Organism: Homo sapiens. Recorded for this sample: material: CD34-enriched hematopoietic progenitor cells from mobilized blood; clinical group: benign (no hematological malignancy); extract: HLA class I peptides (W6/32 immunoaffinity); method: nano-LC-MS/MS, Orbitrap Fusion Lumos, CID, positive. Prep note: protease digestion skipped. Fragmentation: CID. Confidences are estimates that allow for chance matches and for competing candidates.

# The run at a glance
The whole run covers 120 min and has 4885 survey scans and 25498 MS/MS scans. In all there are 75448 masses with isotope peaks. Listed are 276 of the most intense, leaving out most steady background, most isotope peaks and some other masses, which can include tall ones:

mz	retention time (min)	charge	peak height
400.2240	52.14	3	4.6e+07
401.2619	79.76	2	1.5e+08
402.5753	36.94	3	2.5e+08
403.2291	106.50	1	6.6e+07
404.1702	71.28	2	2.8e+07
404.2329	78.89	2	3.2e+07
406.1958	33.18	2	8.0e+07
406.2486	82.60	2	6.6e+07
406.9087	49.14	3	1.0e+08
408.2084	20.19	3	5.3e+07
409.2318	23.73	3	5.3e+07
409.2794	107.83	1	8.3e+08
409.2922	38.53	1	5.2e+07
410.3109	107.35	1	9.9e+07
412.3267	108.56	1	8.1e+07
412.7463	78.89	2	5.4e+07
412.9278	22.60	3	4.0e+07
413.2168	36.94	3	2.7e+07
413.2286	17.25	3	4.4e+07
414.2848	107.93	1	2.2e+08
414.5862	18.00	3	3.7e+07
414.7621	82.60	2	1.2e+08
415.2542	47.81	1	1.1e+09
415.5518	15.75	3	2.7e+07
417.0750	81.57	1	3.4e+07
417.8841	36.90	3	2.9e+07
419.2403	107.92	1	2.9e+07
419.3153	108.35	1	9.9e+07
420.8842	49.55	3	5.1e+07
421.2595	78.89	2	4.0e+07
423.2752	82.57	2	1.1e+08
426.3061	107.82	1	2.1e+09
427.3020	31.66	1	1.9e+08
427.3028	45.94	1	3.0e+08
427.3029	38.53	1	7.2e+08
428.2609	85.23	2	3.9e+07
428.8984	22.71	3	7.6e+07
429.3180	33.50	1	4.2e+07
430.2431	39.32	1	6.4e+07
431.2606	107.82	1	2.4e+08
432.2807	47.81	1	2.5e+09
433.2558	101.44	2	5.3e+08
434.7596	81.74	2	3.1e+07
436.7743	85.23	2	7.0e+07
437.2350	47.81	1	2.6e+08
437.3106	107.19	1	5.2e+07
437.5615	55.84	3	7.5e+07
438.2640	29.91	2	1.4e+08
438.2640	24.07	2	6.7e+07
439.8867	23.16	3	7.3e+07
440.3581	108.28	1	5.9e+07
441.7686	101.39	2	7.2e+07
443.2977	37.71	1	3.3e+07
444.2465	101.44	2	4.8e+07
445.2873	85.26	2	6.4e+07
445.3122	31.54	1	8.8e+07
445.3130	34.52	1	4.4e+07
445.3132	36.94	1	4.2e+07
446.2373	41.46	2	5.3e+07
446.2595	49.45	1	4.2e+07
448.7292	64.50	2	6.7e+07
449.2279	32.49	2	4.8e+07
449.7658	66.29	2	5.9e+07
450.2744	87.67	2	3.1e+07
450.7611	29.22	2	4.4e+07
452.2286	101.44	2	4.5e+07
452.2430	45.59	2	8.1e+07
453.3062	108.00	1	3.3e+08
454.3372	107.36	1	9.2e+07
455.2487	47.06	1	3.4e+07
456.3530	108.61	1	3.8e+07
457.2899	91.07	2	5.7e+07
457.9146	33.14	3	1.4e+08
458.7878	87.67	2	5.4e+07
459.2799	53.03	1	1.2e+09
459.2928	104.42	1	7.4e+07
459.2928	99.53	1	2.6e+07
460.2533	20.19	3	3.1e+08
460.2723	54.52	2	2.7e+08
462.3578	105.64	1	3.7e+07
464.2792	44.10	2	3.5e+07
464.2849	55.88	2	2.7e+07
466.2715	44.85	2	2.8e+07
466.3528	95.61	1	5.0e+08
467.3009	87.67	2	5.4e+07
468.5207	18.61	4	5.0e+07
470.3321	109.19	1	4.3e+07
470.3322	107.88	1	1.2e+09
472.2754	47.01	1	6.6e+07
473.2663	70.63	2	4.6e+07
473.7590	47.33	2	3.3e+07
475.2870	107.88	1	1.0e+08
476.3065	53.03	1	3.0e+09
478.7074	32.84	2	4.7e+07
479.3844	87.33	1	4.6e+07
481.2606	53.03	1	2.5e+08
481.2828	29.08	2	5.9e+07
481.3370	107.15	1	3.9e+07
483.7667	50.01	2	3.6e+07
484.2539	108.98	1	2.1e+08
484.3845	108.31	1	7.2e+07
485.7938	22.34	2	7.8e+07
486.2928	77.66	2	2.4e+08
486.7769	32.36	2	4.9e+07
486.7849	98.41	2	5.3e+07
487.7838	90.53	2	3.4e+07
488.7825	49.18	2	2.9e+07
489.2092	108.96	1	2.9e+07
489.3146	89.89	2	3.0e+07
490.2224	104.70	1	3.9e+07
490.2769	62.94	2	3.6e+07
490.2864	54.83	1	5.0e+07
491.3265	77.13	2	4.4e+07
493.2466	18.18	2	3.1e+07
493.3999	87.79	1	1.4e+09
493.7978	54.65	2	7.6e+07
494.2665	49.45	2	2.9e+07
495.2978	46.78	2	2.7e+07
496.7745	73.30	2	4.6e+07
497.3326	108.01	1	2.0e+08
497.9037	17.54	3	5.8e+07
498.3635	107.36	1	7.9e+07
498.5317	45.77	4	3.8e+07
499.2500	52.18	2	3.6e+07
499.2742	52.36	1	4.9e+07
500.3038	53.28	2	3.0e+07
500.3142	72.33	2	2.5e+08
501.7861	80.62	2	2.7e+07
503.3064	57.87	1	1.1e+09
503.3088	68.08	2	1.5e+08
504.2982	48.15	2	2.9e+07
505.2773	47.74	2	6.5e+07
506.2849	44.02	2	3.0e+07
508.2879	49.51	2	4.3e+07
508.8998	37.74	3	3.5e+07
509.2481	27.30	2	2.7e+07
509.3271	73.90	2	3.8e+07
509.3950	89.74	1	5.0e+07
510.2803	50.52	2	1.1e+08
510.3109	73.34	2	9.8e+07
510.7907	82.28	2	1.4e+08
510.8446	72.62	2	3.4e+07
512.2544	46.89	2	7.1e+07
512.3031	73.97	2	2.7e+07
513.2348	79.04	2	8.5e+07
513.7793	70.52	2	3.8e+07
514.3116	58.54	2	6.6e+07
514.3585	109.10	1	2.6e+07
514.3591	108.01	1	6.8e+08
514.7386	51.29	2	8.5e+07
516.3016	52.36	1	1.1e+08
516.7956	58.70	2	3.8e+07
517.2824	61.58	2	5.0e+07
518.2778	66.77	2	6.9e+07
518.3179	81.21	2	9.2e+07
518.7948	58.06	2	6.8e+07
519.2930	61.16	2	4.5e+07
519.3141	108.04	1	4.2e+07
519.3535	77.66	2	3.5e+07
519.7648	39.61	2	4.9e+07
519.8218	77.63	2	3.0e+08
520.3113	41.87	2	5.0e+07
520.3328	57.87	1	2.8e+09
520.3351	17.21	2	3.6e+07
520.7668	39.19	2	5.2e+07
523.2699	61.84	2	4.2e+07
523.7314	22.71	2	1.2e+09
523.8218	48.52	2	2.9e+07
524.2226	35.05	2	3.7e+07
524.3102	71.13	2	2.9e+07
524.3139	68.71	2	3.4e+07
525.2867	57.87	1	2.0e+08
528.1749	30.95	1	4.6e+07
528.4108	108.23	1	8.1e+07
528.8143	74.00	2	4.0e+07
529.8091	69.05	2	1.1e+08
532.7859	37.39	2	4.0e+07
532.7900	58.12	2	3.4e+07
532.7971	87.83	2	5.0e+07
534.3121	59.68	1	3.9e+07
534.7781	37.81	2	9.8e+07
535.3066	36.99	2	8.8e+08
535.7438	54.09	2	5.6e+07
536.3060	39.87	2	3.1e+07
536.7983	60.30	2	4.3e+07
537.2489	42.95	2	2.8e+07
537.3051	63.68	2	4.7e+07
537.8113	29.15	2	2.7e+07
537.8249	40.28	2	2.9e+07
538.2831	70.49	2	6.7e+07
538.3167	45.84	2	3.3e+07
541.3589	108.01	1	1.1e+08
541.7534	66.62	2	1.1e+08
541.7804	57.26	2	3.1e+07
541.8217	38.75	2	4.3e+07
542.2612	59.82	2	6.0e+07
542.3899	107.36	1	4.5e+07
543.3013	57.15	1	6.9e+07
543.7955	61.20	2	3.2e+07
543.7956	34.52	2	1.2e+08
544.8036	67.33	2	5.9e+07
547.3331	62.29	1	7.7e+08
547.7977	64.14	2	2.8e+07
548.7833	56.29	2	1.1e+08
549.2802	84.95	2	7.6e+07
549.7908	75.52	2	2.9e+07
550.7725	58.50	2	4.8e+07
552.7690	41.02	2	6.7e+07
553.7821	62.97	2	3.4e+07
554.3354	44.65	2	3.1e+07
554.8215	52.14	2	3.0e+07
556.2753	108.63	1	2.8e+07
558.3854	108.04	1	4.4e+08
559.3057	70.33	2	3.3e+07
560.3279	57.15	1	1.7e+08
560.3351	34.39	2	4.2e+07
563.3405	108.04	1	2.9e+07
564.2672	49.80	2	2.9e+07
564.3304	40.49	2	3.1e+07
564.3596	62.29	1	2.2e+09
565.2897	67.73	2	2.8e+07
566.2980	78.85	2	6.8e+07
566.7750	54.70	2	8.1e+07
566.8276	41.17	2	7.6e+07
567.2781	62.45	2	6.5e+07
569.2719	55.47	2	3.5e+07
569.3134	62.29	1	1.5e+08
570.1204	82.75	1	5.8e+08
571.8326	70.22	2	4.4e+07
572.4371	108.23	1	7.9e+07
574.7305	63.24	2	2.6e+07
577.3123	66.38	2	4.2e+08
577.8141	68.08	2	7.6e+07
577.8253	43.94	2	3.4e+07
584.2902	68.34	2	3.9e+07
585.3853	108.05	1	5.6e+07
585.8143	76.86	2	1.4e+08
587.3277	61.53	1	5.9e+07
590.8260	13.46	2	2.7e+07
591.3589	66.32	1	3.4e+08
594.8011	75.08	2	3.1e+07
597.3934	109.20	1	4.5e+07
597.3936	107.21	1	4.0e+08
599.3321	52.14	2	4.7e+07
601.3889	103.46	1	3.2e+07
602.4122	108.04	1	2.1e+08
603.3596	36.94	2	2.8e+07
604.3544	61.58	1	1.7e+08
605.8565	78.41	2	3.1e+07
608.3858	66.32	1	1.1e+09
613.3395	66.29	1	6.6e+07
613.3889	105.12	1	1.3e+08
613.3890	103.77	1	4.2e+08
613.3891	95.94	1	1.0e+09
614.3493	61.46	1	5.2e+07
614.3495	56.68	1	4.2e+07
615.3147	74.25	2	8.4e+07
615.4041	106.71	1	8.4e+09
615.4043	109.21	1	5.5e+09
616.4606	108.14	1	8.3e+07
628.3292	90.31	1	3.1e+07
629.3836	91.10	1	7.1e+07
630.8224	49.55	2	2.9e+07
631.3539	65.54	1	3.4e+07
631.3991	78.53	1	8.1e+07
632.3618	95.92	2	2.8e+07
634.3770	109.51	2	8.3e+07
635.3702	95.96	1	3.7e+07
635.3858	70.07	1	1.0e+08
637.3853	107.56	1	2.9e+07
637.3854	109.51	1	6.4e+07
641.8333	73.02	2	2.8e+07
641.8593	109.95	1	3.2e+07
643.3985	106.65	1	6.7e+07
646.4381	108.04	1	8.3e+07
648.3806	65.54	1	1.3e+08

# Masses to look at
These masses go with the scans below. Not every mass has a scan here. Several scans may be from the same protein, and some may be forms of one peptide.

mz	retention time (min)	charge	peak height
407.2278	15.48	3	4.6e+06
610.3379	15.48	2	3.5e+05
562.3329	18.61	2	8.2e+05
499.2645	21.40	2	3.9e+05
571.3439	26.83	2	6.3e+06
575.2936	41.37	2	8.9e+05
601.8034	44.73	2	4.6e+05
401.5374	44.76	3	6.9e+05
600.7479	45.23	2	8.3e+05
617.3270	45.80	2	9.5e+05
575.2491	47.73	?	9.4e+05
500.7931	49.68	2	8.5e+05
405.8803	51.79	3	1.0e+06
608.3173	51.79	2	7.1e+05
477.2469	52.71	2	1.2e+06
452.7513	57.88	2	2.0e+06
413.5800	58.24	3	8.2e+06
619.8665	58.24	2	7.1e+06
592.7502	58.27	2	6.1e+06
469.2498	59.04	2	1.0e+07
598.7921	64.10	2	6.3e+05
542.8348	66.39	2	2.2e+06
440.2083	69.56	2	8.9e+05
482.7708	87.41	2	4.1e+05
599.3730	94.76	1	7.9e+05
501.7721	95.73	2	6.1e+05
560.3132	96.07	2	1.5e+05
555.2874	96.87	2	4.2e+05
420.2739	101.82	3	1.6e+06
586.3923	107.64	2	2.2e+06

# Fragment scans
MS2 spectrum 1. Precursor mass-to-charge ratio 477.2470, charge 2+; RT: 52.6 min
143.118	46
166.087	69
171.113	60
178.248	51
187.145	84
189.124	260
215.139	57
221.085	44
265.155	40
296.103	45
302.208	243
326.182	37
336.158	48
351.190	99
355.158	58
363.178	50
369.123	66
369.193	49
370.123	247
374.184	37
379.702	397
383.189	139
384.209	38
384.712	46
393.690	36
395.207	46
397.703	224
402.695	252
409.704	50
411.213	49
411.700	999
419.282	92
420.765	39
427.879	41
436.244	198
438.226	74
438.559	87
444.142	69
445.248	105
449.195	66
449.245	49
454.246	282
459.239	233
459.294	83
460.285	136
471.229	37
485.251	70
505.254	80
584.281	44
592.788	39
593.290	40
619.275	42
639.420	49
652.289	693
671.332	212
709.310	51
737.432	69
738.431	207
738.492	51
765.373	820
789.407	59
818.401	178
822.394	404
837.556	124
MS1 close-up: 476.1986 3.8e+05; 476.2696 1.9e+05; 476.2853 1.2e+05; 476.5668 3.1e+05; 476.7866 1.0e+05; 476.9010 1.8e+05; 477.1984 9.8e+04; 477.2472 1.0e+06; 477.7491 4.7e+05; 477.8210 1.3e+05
Best match: GRGSFM[Oxidation]LGL (99%)
Fragment annotation:
171.11,y2-H2O
189.12,y2
302.21,y3
374.18,b7-H2O^2
383.19,b7^2
402.70,b8-H2O^2
411.70,b8^2
445.25,prec-CH4SO^2
449.25,y4
505.25,b5
652.29,b6
765.37,b7
822.39,b8

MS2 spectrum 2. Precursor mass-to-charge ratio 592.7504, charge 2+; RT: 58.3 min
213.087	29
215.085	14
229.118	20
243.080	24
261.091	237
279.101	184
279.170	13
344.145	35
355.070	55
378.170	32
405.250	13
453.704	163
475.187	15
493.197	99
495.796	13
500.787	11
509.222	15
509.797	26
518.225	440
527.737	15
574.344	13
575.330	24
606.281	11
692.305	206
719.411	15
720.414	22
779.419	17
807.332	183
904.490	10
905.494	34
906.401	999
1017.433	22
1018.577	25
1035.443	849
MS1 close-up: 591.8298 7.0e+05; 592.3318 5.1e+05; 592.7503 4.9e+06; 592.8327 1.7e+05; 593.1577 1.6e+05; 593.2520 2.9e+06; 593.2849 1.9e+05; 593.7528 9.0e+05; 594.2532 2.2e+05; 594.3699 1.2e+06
Best match: HYDYIDVEM (99%)
Fragment annotation:
229.12,int. ID
261.09,y2-H2O
279.10,y2
344.15,int. DVE
378.17,y3
453.70,b7^2
475.19,y4-H2O
493.20,y4
509.22,b8-H2O^2
518.23,b8^2
606.28,y5
692.31,b5
807.33,b6
906.40,b7
1017.43,b8-H2O
1035.44,b8

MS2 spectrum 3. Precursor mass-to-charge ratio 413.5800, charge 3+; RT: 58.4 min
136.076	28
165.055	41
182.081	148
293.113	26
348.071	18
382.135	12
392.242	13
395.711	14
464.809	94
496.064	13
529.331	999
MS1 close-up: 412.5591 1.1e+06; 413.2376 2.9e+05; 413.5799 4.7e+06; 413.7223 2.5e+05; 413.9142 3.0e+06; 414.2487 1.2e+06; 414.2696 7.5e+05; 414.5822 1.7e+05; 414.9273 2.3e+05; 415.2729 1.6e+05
Best match: RRIYLILEY (90%)
Fragment annotation:
136.08,imm Y
182.08,y1
293.11,y2-H2O
464.81,b7^2
529.33,b8^2

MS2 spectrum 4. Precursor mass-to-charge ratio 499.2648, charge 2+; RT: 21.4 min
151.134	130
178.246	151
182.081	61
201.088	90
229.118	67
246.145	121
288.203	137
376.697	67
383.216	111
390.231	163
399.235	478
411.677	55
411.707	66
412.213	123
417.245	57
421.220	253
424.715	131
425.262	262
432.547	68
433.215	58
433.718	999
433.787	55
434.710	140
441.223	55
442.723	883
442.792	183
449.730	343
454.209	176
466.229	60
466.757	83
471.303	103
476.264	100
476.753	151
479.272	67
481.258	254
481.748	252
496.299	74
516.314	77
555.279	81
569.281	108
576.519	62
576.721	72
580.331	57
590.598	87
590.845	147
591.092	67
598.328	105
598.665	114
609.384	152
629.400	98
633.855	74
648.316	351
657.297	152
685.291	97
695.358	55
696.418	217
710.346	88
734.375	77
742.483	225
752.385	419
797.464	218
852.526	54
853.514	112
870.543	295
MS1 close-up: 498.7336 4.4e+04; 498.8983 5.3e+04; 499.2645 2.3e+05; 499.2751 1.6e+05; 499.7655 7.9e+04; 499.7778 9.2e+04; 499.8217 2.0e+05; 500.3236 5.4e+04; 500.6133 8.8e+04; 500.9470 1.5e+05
Best match: VGSGKWHNI (99%)
Fragment annotation:
229.12,y2-NH3
246.15,y2
376.70,b7^2
421.22,y7^2
424.72,b8-H2O^2
433.72,b8^2
449.73,y8^2
569.28,y4
734.38,b7-H2O
752.39,b7

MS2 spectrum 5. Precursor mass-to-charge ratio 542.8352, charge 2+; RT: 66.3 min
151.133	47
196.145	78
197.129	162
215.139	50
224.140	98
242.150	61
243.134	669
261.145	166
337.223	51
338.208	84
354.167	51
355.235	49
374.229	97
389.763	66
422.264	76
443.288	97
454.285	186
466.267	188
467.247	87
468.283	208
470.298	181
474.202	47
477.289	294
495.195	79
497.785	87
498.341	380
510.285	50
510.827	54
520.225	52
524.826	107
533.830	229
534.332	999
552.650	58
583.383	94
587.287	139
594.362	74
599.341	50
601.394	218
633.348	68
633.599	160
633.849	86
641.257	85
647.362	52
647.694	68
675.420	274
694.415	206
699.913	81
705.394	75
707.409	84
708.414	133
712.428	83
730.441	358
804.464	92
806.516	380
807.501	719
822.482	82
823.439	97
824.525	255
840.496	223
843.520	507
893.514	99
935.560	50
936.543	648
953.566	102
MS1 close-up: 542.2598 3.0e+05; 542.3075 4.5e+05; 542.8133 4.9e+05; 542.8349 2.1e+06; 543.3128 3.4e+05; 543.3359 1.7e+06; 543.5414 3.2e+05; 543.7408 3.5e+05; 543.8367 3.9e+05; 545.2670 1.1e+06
Best match: QLLEKVIEL (99%)
Fragment annotation:
224.14,b2-H2O
242.15,b2
243.13,y2-H2O
261.15,y2
337.22,b3-H2O
338.21,b3-NH3
355.24,b3
374.23,y3
422.26,y7^2
466.27,b4-H2O
467.25,b4-NH3
468.28,b8-H2O^2
470.30,y8-NH3^2
477.29,b8^2
533.83,prec-H2O^2
583.38,y5-H2O
594.36,b5-H2O
601.39,y5
694.42,b6-NH3
712.43,y6-H2O
730.44,y6
806.52,b7-H2O
807.50,b7-NH3
824.53,b7
843.52,y7
935.56,b8-H2O
936.54,b8-NH3
953.57,b8

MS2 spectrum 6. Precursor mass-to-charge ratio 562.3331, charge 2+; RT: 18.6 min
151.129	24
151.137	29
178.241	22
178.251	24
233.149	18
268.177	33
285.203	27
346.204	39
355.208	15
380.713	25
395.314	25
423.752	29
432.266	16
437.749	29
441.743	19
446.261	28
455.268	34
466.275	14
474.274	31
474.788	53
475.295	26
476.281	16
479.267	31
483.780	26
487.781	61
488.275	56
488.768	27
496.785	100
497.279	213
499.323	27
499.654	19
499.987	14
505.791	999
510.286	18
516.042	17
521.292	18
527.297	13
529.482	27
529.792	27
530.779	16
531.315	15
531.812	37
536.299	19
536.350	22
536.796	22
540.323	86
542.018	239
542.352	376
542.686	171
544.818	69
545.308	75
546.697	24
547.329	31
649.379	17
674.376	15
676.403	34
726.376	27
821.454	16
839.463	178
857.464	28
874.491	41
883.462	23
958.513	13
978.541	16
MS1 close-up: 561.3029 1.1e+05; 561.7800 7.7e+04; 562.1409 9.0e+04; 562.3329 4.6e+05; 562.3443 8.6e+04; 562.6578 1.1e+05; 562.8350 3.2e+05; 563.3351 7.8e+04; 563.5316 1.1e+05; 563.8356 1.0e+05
Best match: KRYSRSLTI (99%)
Fragment annotation:
233.15,y2
268.18,b2-NH3
285.20,b2
346.20,b5^2
380.71,b6-H2O^2
437.75,b7-NH3^2
446.26,b7^2
487.78,b8-H2O^2
488.28,b8-NH3^2
496.79,b8^2
674.38,b5-NH3
676.40,y6
821.45,y7-H2O
839.46,y7
874.49,b7-NH3
978.54,y8-NH3

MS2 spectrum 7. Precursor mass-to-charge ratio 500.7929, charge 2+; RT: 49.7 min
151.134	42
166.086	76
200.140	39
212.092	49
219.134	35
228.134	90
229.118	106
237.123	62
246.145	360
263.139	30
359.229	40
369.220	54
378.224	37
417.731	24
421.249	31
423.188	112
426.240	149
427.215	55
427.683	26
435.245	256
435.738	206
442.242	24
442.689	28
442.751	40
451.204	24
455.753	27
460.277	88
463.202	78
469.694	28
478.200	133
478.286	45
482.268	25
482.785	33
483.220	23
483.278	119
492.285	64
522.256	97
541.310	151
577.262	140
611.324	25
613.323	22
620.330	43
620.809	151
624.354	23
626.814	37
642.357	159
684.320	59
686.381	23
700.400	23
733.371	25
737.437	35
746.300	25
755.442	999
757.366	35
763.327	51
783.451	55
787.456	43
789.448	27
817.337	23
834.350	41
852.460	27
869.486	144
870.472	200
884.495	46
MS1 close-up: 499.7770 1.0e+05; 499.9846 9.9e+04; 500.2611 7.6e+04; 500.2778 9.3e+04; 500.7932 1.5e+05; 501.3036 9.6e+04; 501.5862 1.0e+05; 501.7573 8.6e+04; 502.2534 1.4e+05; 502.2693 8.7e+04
Best match: VRADVTINL (99%)
Fragment annotation:
228.13,y2-H2O
229.12,y2-NH3
246.15,y2
359.23,y3
369.22,b7-H2O^2
378.22,b7^2
426.24,b8-H2O^2
435.25,b8^2
442.24,b4
460.28,y4
492.29,prec-NH3^2
541.31,b5
642.36,b6
737.44,b7-H2O
755.44,b7
852.46,b8-NH3
869.49,b8

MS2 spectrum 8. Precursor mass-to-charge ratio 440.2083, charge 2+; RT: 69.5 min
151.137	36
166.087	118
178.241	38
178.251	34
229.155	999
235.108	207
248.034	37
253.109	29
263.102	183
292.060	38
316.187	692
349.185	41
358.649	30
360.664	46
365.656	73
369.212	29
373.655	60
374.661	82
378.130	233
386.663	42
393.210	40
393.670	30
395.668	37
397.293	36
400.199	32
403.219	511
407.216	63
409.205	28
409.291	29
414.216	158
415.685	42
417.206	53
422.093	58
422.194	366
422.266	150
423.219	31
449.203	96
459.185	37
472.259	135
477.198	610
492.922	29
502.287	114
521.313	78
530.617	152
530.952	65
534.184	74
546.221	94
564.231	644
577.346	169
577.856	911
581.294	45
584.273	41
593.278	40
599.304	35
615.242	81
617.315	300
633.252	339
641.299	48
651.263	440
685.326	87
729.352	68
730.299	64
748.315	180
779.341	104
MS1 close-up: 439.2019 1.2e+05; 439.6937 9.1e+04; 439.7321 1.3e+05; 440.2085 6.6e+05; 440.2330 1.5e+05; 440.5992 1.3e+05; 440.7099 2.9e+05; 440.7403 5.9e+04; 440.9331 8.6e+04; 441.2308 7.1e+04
Best match: DFDVSSPL (99%)
Fragment annotation:
229.16,y2
235.11,a2
263.10,b2
316.19,y3
378.13,b3
403.22,y4
449.20,a4
459.19,b4-H2O
477.20,b4
502.29,y5
546.22,b5-H2O
564.23,b5
599.30,y6-H2O
617.32,y6
633.25,b6-H2O
651.26,b6
730.30,b7-H2O
748.32,b7

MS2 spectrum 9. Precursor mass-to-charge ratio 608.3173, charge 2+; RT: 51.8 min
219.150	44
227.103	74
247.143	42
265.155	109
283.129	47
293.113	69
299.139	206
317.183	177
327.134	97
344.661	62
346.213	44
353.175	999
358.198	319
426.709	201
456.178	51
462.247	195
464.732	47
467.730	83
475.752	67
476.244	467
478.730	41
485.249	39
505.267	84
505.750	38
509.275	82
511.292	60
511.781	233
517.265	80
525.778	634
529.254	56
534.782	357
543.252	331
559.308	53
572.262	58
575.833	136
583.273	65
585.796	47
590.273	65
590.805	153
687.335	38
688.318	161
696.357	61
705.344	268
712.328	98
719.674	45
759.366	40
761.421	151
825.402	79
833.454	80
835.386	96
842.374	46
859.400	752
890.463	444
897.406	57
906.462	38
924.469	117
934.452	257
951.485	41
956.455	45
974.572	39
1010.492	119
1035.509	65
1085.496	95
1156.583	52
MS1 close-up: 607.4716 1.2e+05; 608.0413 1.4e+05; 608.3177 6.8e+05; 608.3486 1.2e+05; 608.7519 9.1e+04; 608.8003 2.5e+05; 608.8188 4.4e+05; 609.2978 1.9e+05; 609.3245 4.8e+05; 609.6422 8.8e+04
Best match: RRYNDFVVF (99%)
Fragment annotation:
247.14,y2-H2O
265.16,y2
344.66,b5-NH3^2
346.21,y3-H2O
353.18,b5^2
426.71,b6^2
467.73,b7-NH3^2
476.24,b7^2
511.29,y4
517.27,b8-NH3^2
525.78,b8^2
687.34,b5-H2O
688.32,b5-NH3
705.34,b5
835.39,b6-NH3
934.45,b7-NH3
951.49,b7
Probably mixed in: YYEKQFPEI (2+, m/z 608.80): b2 327.13, y3 358.20, b3 456.18, y4 505.27, b5 712.33, y6 761.42, b6 859.40, y7 890.46, b7 956.46, b8 1085.50

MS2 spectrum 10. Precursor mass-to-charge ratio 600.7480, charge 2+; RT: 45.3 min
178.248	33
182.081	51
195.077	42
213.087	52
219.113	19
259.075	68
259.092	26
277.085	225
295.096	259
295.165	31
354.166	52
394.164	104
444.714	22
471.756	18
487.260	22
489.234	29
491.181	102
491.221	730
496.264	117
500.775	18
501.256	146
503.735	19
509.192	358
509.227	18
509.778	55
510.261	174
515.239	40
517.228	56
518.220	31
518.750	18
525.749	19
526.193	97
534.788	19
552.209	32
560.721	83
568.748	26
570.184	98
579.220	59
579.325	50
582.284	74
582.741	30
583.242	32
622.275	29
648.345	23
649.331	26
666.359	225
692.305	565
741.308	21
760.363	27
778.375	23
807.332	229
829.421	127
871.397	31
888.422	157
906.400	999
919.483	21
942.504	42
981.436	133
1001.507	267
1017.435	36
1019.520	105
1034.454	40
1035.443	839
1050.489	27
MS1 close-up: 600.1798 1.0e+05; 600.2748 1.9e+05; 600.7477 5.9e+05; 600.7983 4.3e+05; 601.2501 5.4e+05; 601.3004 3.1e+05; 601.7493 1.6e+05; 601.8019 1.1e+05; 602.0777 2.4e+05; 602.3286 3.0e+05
Relative to scan 2, this peptide measures about 16.00 Da heavier. Recurring here: that scan's b5, b6, b7, b8 and b8^2. Moved by the same mass: that scan's y2 to 295.10, y3 to 394.16, y4 to 509.19, y5 to 622.28.
Best match: HYDYIDVEM[Oxidation] (99%)
Fragment annotation:
277.09,y2-H2O
295.10,y2
394.16,y3
491.18,y4-H2O
509.19,y4
518.22,b8^2
568.75,prec-CH4SO^2
579.22,b4
622.28,y5
692.31,b5
807.33,b6
906.40,b7
1017.44,b8-H2O
1035.44,b8

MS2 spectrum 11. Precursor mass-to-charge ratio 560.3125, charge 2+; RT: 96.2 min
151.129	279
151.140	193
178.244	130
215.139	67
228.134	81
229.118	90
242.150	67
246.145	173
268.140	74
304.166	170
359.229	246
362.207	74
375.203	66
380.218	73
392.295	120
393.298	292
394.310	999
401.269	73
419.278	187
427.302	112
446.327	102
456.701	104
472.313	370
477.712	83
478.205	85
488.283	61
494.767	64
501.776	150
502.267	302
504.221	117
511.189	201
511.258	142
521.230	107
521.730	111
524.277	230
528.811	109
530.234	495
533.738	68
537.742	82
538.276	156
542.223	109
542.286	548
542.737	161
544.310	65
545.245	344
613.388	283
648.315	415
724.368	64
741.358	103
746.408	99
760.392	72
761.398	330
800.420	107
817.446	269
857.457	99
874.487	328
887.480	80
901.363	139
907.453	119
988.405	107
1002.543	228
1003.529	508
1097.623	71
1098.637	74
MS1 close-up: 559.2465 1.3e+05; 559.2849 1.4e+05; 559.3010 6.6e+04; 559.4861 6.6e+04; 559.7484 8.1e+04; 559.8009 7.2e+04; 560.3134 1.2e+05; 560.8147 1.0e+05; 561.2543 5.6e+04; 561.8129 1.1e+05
Best match: ALYNWLIQV (99%)
Fragment annotation:
228.13,y2-H2O
229.12,y2-NH3
246.15,y2
359.23,y3
472.31,y4
648.32,b5
761.40,b6
857.46,b7-NH3
874.49,b7
1002.54,b8
Probably mixed in: YLLENLAWV (2+, m/z 560.80): y2 304.17, y3 375.20, b6 746.41, b7 817.45, b8 1003.53

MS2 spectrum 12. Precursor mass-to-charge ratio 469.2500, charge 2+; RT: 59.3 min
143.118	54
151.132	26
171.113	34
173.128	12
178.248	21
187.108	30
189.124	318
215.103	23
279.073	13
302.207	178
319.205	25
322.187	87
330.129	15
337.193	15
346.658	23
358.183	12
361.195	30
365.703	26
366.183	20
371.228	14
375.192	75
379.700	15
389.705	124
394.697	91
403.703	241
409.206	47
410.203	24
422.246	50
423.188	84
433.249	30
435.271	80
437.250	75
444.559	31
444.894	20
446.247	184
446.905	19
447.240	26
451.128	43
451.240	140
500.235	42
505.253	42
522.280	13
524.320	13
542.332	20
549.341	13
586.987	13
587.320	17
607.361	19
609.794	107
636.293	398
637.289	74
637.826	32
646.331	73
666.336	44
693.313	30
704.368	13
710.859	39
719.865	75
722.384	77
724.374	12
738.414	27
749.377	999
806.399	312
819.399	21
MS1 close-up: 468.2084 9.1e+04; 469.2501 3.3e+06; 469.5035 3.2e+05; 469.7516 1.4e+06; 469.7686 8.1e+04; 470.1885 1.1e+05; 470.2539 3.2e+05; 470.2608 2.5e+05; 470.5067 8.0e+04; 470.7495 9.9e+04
Relative to scan 1, the neutral mass is about 15.99 Da lighter. Shared peaks include scan 1's b5, y2 and y3. Moved by the same mass, divided by the ion's charge: that scan's b6 to 636.29, b7 to 749.38, b7^2 to 375.19, b8 to 806.40, b8^2 to 403.70.
Best match: GRGSFMLGL (99%)
Fragment annotation:
171.11,y2-H2O
189.12,y2
302.21,y3
358.18,b4
366.18,b7-H2O^2
375.19,b7^2
394.70,b8-H2O^2
403.70,b8^2
433.25,y4
505.25,b5
636.29,b6
724.37,y7
749.38,b7
806.40,b8

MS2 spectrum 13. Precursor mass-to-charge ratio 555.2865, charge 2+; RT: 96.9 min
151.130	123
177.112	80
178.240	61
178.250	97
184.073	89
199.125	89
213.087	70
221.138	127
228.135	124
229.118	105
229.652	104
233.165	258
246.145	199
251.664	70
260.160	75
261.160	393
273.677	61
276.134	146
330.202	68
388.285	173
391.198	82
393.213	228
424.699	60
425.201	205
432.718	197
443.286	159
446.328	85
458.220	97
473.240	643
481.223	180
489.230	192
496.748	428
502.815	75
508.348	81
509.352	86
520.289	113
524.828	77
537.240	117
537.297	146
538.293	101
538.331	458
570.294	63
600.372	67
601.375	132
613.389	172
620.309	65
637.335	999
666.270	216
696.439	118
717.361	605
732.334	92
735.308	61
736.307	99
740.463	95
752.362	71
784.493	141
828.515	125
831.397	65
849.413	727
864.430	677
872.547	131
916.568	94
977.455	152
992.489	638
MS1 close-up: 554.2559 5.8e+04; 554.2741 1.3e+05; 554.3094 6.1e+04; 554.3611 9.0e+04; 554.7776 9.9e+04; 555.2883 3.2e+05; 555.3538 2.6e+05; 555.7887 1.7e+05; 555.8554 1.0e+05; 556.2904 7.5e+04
Best match: FLPDPFFQV (99%)
Fragment annotation:
213.09,int. PD
228.14,y2-H2O
229.12,y2-NH3
233.17,a2
246.15,y2
261.16,b2
276.13,int. FQ
393.21,y3
473.24,b4
570.29,b5
620.31,y5-NH3
637.34,y5
717.36,b6
732.33,int. PDPFFQ
752.36,y6
831.40,y7-H2O
849.41,y7
864.43,b7
992.49,b8

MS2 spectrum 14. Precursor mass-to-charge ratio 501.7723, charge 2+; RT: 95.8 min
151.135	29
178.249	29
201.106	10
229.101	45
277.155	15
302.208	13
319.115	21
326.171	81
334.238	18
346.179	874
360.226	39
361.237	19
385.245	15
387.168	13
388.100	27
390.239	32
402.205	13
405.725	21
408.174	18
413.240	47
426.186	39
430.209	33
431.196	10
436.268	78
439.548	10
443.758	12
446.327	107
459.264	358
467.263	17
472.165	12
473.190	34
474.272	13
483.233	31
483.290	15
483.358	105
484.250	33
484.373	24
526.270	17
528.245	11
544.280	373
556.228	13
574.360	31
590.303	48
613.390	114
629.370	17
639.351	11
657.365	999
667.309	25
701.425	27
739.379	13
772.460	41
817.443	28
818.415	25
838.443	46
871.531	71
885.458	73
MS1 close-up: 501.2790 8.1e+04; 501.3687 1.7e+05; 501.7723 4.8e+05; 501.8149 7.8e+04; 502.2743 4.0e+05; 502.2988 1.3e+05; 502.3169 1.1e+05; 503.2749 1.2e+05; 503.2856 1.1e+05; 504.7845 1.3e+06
Best match: ALDIMIPMV (99%)
Fragment annotation:
201.11,int. PM-CO
229.10,int. PM
346.18,y3
385.25,a4
413.24,b4
459.26,y4
526.27,b5-H2O
544.28,b5
590.30,y5
629.37,a6
639.35,b6-H2O
657.37,b6
818.42,y7
885.46,b8

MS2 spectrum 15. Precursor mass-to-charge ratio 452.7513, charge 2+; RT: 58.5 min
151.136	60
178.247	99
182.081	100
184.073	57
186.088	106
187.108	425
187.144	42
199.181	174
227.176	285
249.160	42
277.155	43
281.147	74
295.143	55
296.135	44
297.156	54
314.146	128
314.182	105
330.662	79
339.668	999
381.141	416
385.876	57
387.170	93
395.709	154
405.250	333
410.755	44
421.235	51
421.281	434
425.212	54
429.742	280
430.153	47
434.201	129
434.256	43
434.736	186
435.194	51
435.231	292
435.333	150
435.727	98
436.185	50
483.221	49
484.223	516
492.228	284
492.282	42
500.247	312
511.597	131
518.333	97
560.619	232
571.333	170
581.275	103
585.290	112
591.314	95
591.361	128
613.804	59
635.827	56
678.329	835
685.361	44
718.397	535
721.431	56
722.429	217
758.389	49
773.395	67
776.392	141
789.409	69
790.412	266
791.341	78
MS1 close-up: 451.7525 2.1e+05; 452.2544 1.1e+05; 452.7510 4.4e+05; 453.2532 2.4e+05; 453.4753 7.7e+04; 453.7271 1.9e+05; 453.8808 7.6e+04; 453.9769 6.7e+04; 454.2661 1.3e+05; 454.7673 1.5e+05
Best match: LLPPPPCPA (99%)
Fragment annotation:
187.11,y2
199.18,a2
227.18,b2
387.17,y4
405.25,int. LPPP
421.28,b4
484.22,y5
492.23,int. PPPPC
518.33,b5
581.28,y6
678.33,y7
718.40,b7

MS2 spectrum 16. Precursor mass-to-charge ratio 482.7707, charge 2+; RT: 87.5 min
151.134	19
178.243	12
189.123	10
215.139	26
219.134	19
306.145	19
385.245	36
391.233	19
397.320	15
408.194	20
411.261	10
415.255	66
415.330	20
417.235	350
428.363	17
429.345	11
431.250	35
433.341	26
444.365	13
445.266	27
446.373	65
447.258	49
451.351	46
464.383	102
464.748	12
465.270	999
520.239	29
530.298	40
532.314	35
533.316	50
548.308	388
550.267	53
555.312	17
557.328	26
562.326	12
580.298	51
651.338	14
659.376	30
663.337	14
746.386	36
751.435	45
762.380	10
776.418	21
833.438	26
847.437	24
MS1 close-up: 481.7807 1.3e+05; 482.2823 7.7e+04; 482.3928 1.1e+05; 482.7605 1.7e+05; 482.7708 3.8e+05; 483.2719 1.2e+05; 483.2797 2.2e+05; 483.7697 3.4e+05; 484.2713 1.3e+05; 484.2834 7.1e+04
Best match: SLLAYDLGL (99%)
Fragment annotation:
189.12,y2
385.25,b4
417.24,y4
530.30,b5-H2O
548.31,b5
580.30,y5
651.34,y6
663.34,b6
776.42,b7
833.44,b8
Probably mixed in: SAFPFPVTV (2+, m/z 482.76): y2 219.13, b3 306.15, y4 415.26, b5 550.27, y5 562.33, y6 659.38, b7 746.39, b8 847.44

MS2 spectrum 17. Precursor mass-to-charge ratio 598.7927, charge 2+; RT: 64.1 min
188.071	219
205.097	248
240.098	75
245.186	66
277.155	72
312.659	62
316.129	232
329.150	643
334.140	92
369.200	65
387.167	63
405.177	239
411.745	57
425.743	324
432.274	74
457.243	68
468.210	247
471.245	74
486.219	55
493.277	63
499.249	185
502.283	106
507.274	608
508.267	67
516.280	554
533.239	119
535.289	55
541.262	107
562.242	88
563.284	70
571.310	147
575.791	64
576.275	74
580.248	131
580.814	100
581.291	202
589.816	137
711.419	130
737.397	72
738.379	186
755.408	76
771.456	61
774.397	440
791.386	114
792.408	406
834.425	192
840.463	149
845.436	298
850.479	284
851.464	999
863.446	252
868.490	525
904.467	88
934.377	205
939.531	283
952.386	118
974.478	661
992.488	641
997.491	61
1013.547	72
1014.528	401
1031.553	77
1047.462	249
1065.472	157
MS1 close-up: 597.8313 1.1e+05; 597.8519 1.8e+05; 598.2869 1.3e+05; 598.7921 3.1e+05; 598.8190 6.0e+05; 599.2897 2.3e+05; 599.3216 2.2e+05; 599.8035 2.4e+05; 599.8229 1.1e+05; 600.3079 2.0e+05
Best match: EYIRMVAEW (99%)
Fragment annotation:
205.10,y1
316.13,y2-H2O
334.14,y2
387.17,y3-H2O
405.18,y3
774.40,b6-H2O
791.39,y6
792.41,b6
845.44,b7-H2O
863.45,b7
904.47,y7
974.48,b8-H2O
992.49,b8
Probably mixed in: QEVERILYF (2+, m/z 598.82): y2 329.15, b4 486.22, y5 711.42, b6 755.41, y6 840.46, b7 868.49, y7 939.53, b8 1031.55

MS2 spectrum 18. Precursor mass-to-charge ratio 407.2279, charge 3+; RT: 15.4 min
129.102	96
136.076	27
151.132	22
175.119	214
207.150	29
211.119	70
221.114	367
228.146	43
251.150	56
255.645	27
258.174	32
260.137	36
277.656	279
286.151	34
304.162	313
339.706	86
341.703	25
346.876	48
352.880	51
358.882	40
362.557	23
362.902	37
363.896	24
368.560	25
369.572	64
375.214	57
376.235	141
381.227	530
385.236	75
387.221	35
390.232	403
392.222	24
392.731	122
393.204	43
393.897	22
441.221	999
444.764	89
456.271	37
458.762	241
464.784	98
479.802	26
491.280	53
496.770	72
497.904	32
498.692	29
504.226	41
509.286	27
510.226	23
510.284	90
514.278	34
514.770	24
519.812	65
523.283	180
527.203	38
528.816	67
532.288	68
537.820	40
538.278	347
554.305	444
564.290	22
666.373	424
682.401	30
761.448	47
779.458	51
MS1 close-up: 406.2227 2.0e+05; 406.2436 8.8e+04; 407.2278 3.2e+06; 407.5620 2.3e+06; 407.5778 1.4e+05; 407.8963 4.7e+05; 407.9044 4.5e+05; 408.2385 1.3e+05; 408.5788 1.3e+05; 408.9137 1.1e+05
Best match: ARFYKLHER (99%)
Fragment annotation:
136.08,imm Y
175.12,y1
211.12,b2-NH3
221.11,y3^2
228.15,b2
251.15,int. LH
277.66,y4^2
286.15,y2-H2O
304.16,y2
341.70,y5^2
375.21,b3
381.23,b6-H2O^2
390.23,b6^2
441.22,y3
458.76,b7^2
496.77,y7^2
510.28,a4
514.28,b8-H2O^2
514.77,b8-NH3^2
523.28,b8^2
538.28,b4
554.31,y4
666.37,b5
682.40,y5
761.45,b6-H2O
779.46,b6

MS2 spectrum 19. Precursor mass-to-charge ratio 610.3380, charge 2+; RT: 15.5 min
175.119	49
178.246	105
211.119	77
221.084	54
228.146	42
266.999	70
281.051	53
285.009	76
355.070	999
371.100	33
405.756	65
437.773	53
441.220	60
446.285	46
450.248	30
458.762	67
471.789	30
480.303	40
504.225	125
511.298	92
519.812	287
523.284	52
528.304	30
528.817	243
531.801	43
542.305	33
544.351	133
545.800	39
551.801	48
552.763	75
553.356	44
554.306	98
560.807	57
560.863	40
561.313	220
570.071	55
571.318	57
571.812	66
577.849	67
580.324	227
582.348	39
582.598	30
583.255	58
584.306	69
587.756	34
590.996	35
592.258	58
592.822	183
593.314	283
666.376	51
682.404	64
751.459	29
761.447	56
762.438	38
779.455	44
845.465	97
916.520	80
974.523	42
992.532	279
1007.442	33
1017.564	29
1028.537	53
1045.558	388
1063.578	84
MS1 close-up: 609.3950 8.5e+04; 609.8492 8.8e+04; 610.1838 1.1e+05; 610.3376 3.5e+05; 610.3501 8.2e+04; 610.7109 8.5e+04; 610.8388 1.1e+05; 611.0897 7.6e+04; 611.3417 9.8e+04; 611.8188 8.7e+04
Same neutral mass as scan 18, at another charge and at about the same time. The peaks in common include that scan's b5, b6, b7^2, b8^2, y1, y3, y4 and y5.
Best match: ARFYKLHER (99%)
Fragment annotation:
175.12,y1
211.12,b2-NH3
228.15,b2
441.22,y3
450.25,b7-NH3^2
458.76,b7^2
523.28,b8^2
554.31,y4
666.38,b5
682.40,y5
751.46,a6
761.45,b6-H2O
762.44,b6-NH3
779.46,b6
845.47,y6
916.52,b7
974.52,y7-H2O
992.53,y7
1017.56,a8
1028.54,b8-NH3
1045.56,b8

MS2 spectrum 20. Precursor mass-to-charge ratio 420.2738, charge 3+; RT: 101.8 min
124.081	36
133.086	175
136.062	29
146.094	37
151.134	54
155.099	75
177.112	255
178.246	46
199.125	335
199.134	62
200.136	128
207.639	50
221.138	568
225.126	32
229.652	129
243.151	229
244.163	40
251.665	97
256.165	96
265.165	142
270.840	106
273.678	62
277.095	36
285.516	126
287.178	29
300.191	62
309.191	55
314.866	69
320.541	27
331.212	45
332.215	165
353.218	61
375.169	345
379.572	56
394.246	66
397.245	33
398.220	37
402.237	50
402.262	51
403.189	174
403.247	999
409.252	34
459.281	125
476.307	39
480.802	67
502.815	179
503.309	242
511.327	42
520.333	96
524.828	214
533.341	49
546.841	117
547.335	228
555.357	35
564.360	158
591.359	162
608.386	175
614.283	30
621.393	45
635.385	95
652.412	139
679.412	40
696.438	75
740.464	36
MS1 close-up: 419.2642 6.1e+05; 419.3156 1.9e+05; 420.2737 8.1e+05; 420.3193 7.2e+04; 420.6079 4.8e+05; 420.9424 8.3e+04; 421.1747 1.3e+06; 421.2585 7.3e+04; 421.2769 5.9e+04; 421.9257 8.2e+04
Best match: not identified

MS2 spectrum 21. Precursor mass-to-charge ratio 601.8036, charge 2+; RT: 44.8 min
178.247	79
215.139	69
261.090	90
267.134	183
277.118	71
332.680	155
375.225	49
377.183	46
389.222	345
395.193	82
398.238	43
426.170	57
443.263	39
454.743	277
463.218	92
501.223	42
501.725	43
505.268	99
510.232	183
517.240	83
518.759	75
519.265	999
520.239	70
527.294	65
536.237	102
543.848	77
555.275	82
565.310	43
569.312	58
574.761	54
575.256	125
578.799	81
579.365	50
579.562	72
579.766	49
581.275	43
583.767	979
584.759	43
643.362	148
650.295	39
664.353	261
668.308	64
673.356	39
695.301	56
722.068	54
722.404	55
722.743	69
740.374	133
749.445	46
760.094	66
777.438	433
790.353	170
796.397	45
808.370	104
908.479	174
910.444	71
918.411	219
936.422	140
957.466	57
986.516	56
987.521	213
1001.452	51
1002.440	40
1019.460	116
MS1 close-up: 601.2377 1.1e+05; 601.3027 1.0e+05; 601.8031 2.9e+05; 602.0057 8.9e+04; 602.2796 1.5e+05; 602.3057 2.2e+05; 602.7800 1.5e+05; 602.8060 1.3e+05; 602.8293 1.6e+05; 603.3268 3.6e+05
Best match: REIAGHIMEF (99%)
Fragment annotation:
277.12,y2-H2O
332.68,b6^2
389.22,b7^2
426.17,y3
454.74,b8^2
519.27,b9^2
527.29,b5
664.35,b6
749.45,a7
777.44,b7
908.48,b8

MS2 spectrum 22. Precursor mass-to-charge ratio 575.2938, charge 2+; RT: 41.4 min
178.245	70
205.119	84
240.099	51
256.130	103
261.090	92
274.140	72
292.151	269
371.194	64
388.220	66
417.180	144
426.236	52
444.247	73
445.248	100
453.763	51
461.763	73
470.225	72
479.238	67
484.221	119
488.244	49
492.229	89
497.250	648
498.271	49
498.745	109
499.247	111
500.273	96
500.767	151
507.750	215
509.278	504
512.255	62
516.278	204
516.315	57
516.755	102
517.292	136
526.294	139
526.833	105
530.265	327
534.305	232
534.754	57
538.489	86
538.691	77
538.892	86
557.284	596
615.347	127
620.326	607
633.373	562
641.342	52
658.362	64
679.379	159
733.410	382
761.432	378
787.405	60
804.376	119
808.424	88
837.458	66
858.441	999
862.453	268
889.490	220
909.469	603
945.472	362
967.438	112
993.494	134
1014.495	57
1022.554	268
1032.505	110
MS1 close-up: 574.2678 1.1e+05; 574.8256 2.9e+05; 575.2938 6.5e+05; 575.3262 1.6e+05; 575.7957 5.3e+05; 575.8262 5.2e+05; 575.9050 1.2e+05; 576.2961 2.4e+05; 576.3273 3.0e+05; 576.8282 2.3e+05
Best match: GVMEIKEASSV (99%)
Fragment annotation:
205.12,y2
261.09,int. ME
274.14,y3-H2O
292.15,y3
417.18,b4
488.24,y9-H2O^2
492.23,y5
497.25,y9^2
500.27,int. EIKE
507.75,b10-H2O^2
512.26,b5-H2O
516.76,b10^2
530.27,b5
620.33,y6
658.36,b6
733.41,y7
787.41,b7
858.44,b8
862.45,y8
945.47,b9
993.49,y9
1014.50,b10-H2O
1032.51,b10
Probably mixed in: RYTIVQQQI (2+, m/z 574.82): y3 388.22, y4 516.28, b4 534.31, y5 615.35, b5 633.37, b6 761.43, b7 889.49

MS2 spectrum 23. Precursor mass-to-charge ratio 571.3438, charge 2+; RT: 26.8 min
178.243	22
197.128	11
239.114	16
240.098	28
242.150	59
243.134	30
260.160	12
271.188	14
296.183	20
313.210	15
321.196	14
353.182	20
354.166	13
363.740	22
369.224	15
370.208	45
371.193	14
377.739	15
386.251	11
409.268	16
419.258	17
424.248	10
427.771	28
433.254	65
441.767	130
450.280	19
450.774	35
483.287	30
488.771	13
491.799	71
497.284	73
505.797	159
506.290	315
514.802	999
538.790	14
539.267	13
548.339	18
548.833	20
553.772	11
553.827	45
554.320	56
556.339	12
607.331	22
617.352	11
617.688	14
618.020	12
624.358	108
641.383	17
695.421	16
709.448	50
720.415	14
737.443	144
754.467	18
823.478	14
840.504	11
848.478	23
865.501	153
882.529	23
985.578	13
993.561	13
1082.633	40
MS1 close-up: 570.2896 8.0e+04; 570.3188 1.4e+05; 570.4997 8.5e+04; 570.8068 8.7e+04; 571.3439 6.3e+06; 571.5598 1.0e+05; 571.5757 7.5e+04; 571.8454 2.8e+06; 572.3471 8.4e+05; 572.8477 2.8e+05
Best match: RRISQIQQL (99%)
Fragment annotation:
242.15,y2-H2O
243.13,y2-NH3
260.16,y2
296.18,b2-NH3
313.21,b2
321.20,b5^2
369.22,b6-NH3^2
370.21,y3-H2O
371.19,y3-NH3
377.74,b6^2
409.27,b3-NH3
433.25,b7-NH3^2
441.77,b7^2
497.28,b8-NH3^2
505.80,b8^2
624.36,b5-NH3
641.38,b5
737.44,b6-NH3
754.47,b6
865.50,b7-NH3
882.53,b7
985.58,y8
993.56,b8-NH3

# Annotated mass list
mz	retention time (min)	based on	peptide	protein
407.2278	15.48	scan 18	ARFYKLHER	CORO1A (or a close relative)
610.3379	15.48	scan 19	ARFYKLHER	CORO1A (or a close relative)
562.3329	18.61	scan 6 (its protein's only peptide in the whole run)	KRYSRSLTI	TBCB (rests on one peptide)
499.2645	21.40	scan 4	VGSGKWHNI	MNDA
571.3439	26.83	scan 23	RRISQIQQL	AQR
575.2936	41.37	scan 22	GVMEIKEASSV	MNDA
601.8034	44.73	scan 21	REIAGHIMEF	PUM1
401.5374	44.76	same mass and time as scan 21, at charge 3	REIAGHIMEF	PUM1
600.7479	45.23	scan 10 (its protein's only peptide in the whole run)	HYDYIDVEM[Oxidation]	AFAP1 (rests on one peptide)
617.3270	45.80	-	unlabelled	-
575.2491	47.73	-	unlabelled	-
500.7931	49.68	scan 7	VRADVTINL	AQR
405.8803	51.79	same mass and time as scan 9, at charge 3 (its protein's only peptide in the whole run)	RRYNDFVVF	SNX8 (rests on one peptide)
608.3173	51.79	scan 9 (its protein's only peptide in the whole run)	RRYNDFVVF	SNX8 (rests on one peptide)
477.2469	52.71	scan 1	GRGSFM[Oxidation]LGL	COPS5
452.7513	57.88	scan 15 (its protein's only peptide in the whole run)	LLPPPPCPA	FUCA2 (or a close relative) (rests on one peptide)
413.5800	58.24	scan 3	RRIYLILEY	AURKB
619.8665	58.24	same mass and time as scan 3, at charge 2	RRIYLILEY	AURKB
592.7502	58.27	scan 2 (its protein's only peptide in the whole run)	HYDYIDVEM	AFAP1 (rests on one peptide)
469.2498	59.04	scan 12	GRGSFMLGL	COPS5
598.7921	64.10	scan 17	EYIRMVAEW	ITCH
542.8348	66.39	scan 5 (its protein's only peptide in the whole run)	QLLEKVIEL	ECHDC1 (rests on one peptide)
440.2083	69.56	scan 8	DFDVSSPL	MCM4
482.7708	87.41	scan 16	SLLAYDLGL	MNDA
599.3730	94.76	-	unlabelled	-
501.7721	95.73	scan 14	ALDIMIPMV	MAP3K5
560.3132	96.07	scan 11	ALYNWLIQV	NUP155
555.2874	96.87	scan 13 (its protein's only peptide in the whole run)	FLPDPFFQV	CD300H (rests on one peptide)
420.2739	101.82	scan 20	unlabelled	-
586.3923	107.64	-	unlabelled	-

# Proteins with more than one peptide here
- Scans 4, 16 and 22: 3 peptides of Myeloid cell nuclear differentiation antigen (MNDA, P41218). These scans cover residues 27-35, 276-286 and 351-359 of its 407 residues.
- Scans 7 and 23: 2 peptides of RNA helicase aquarius (AQR, O60306). These scans cover residues 413-421 and 535-543 of its 1485 residues.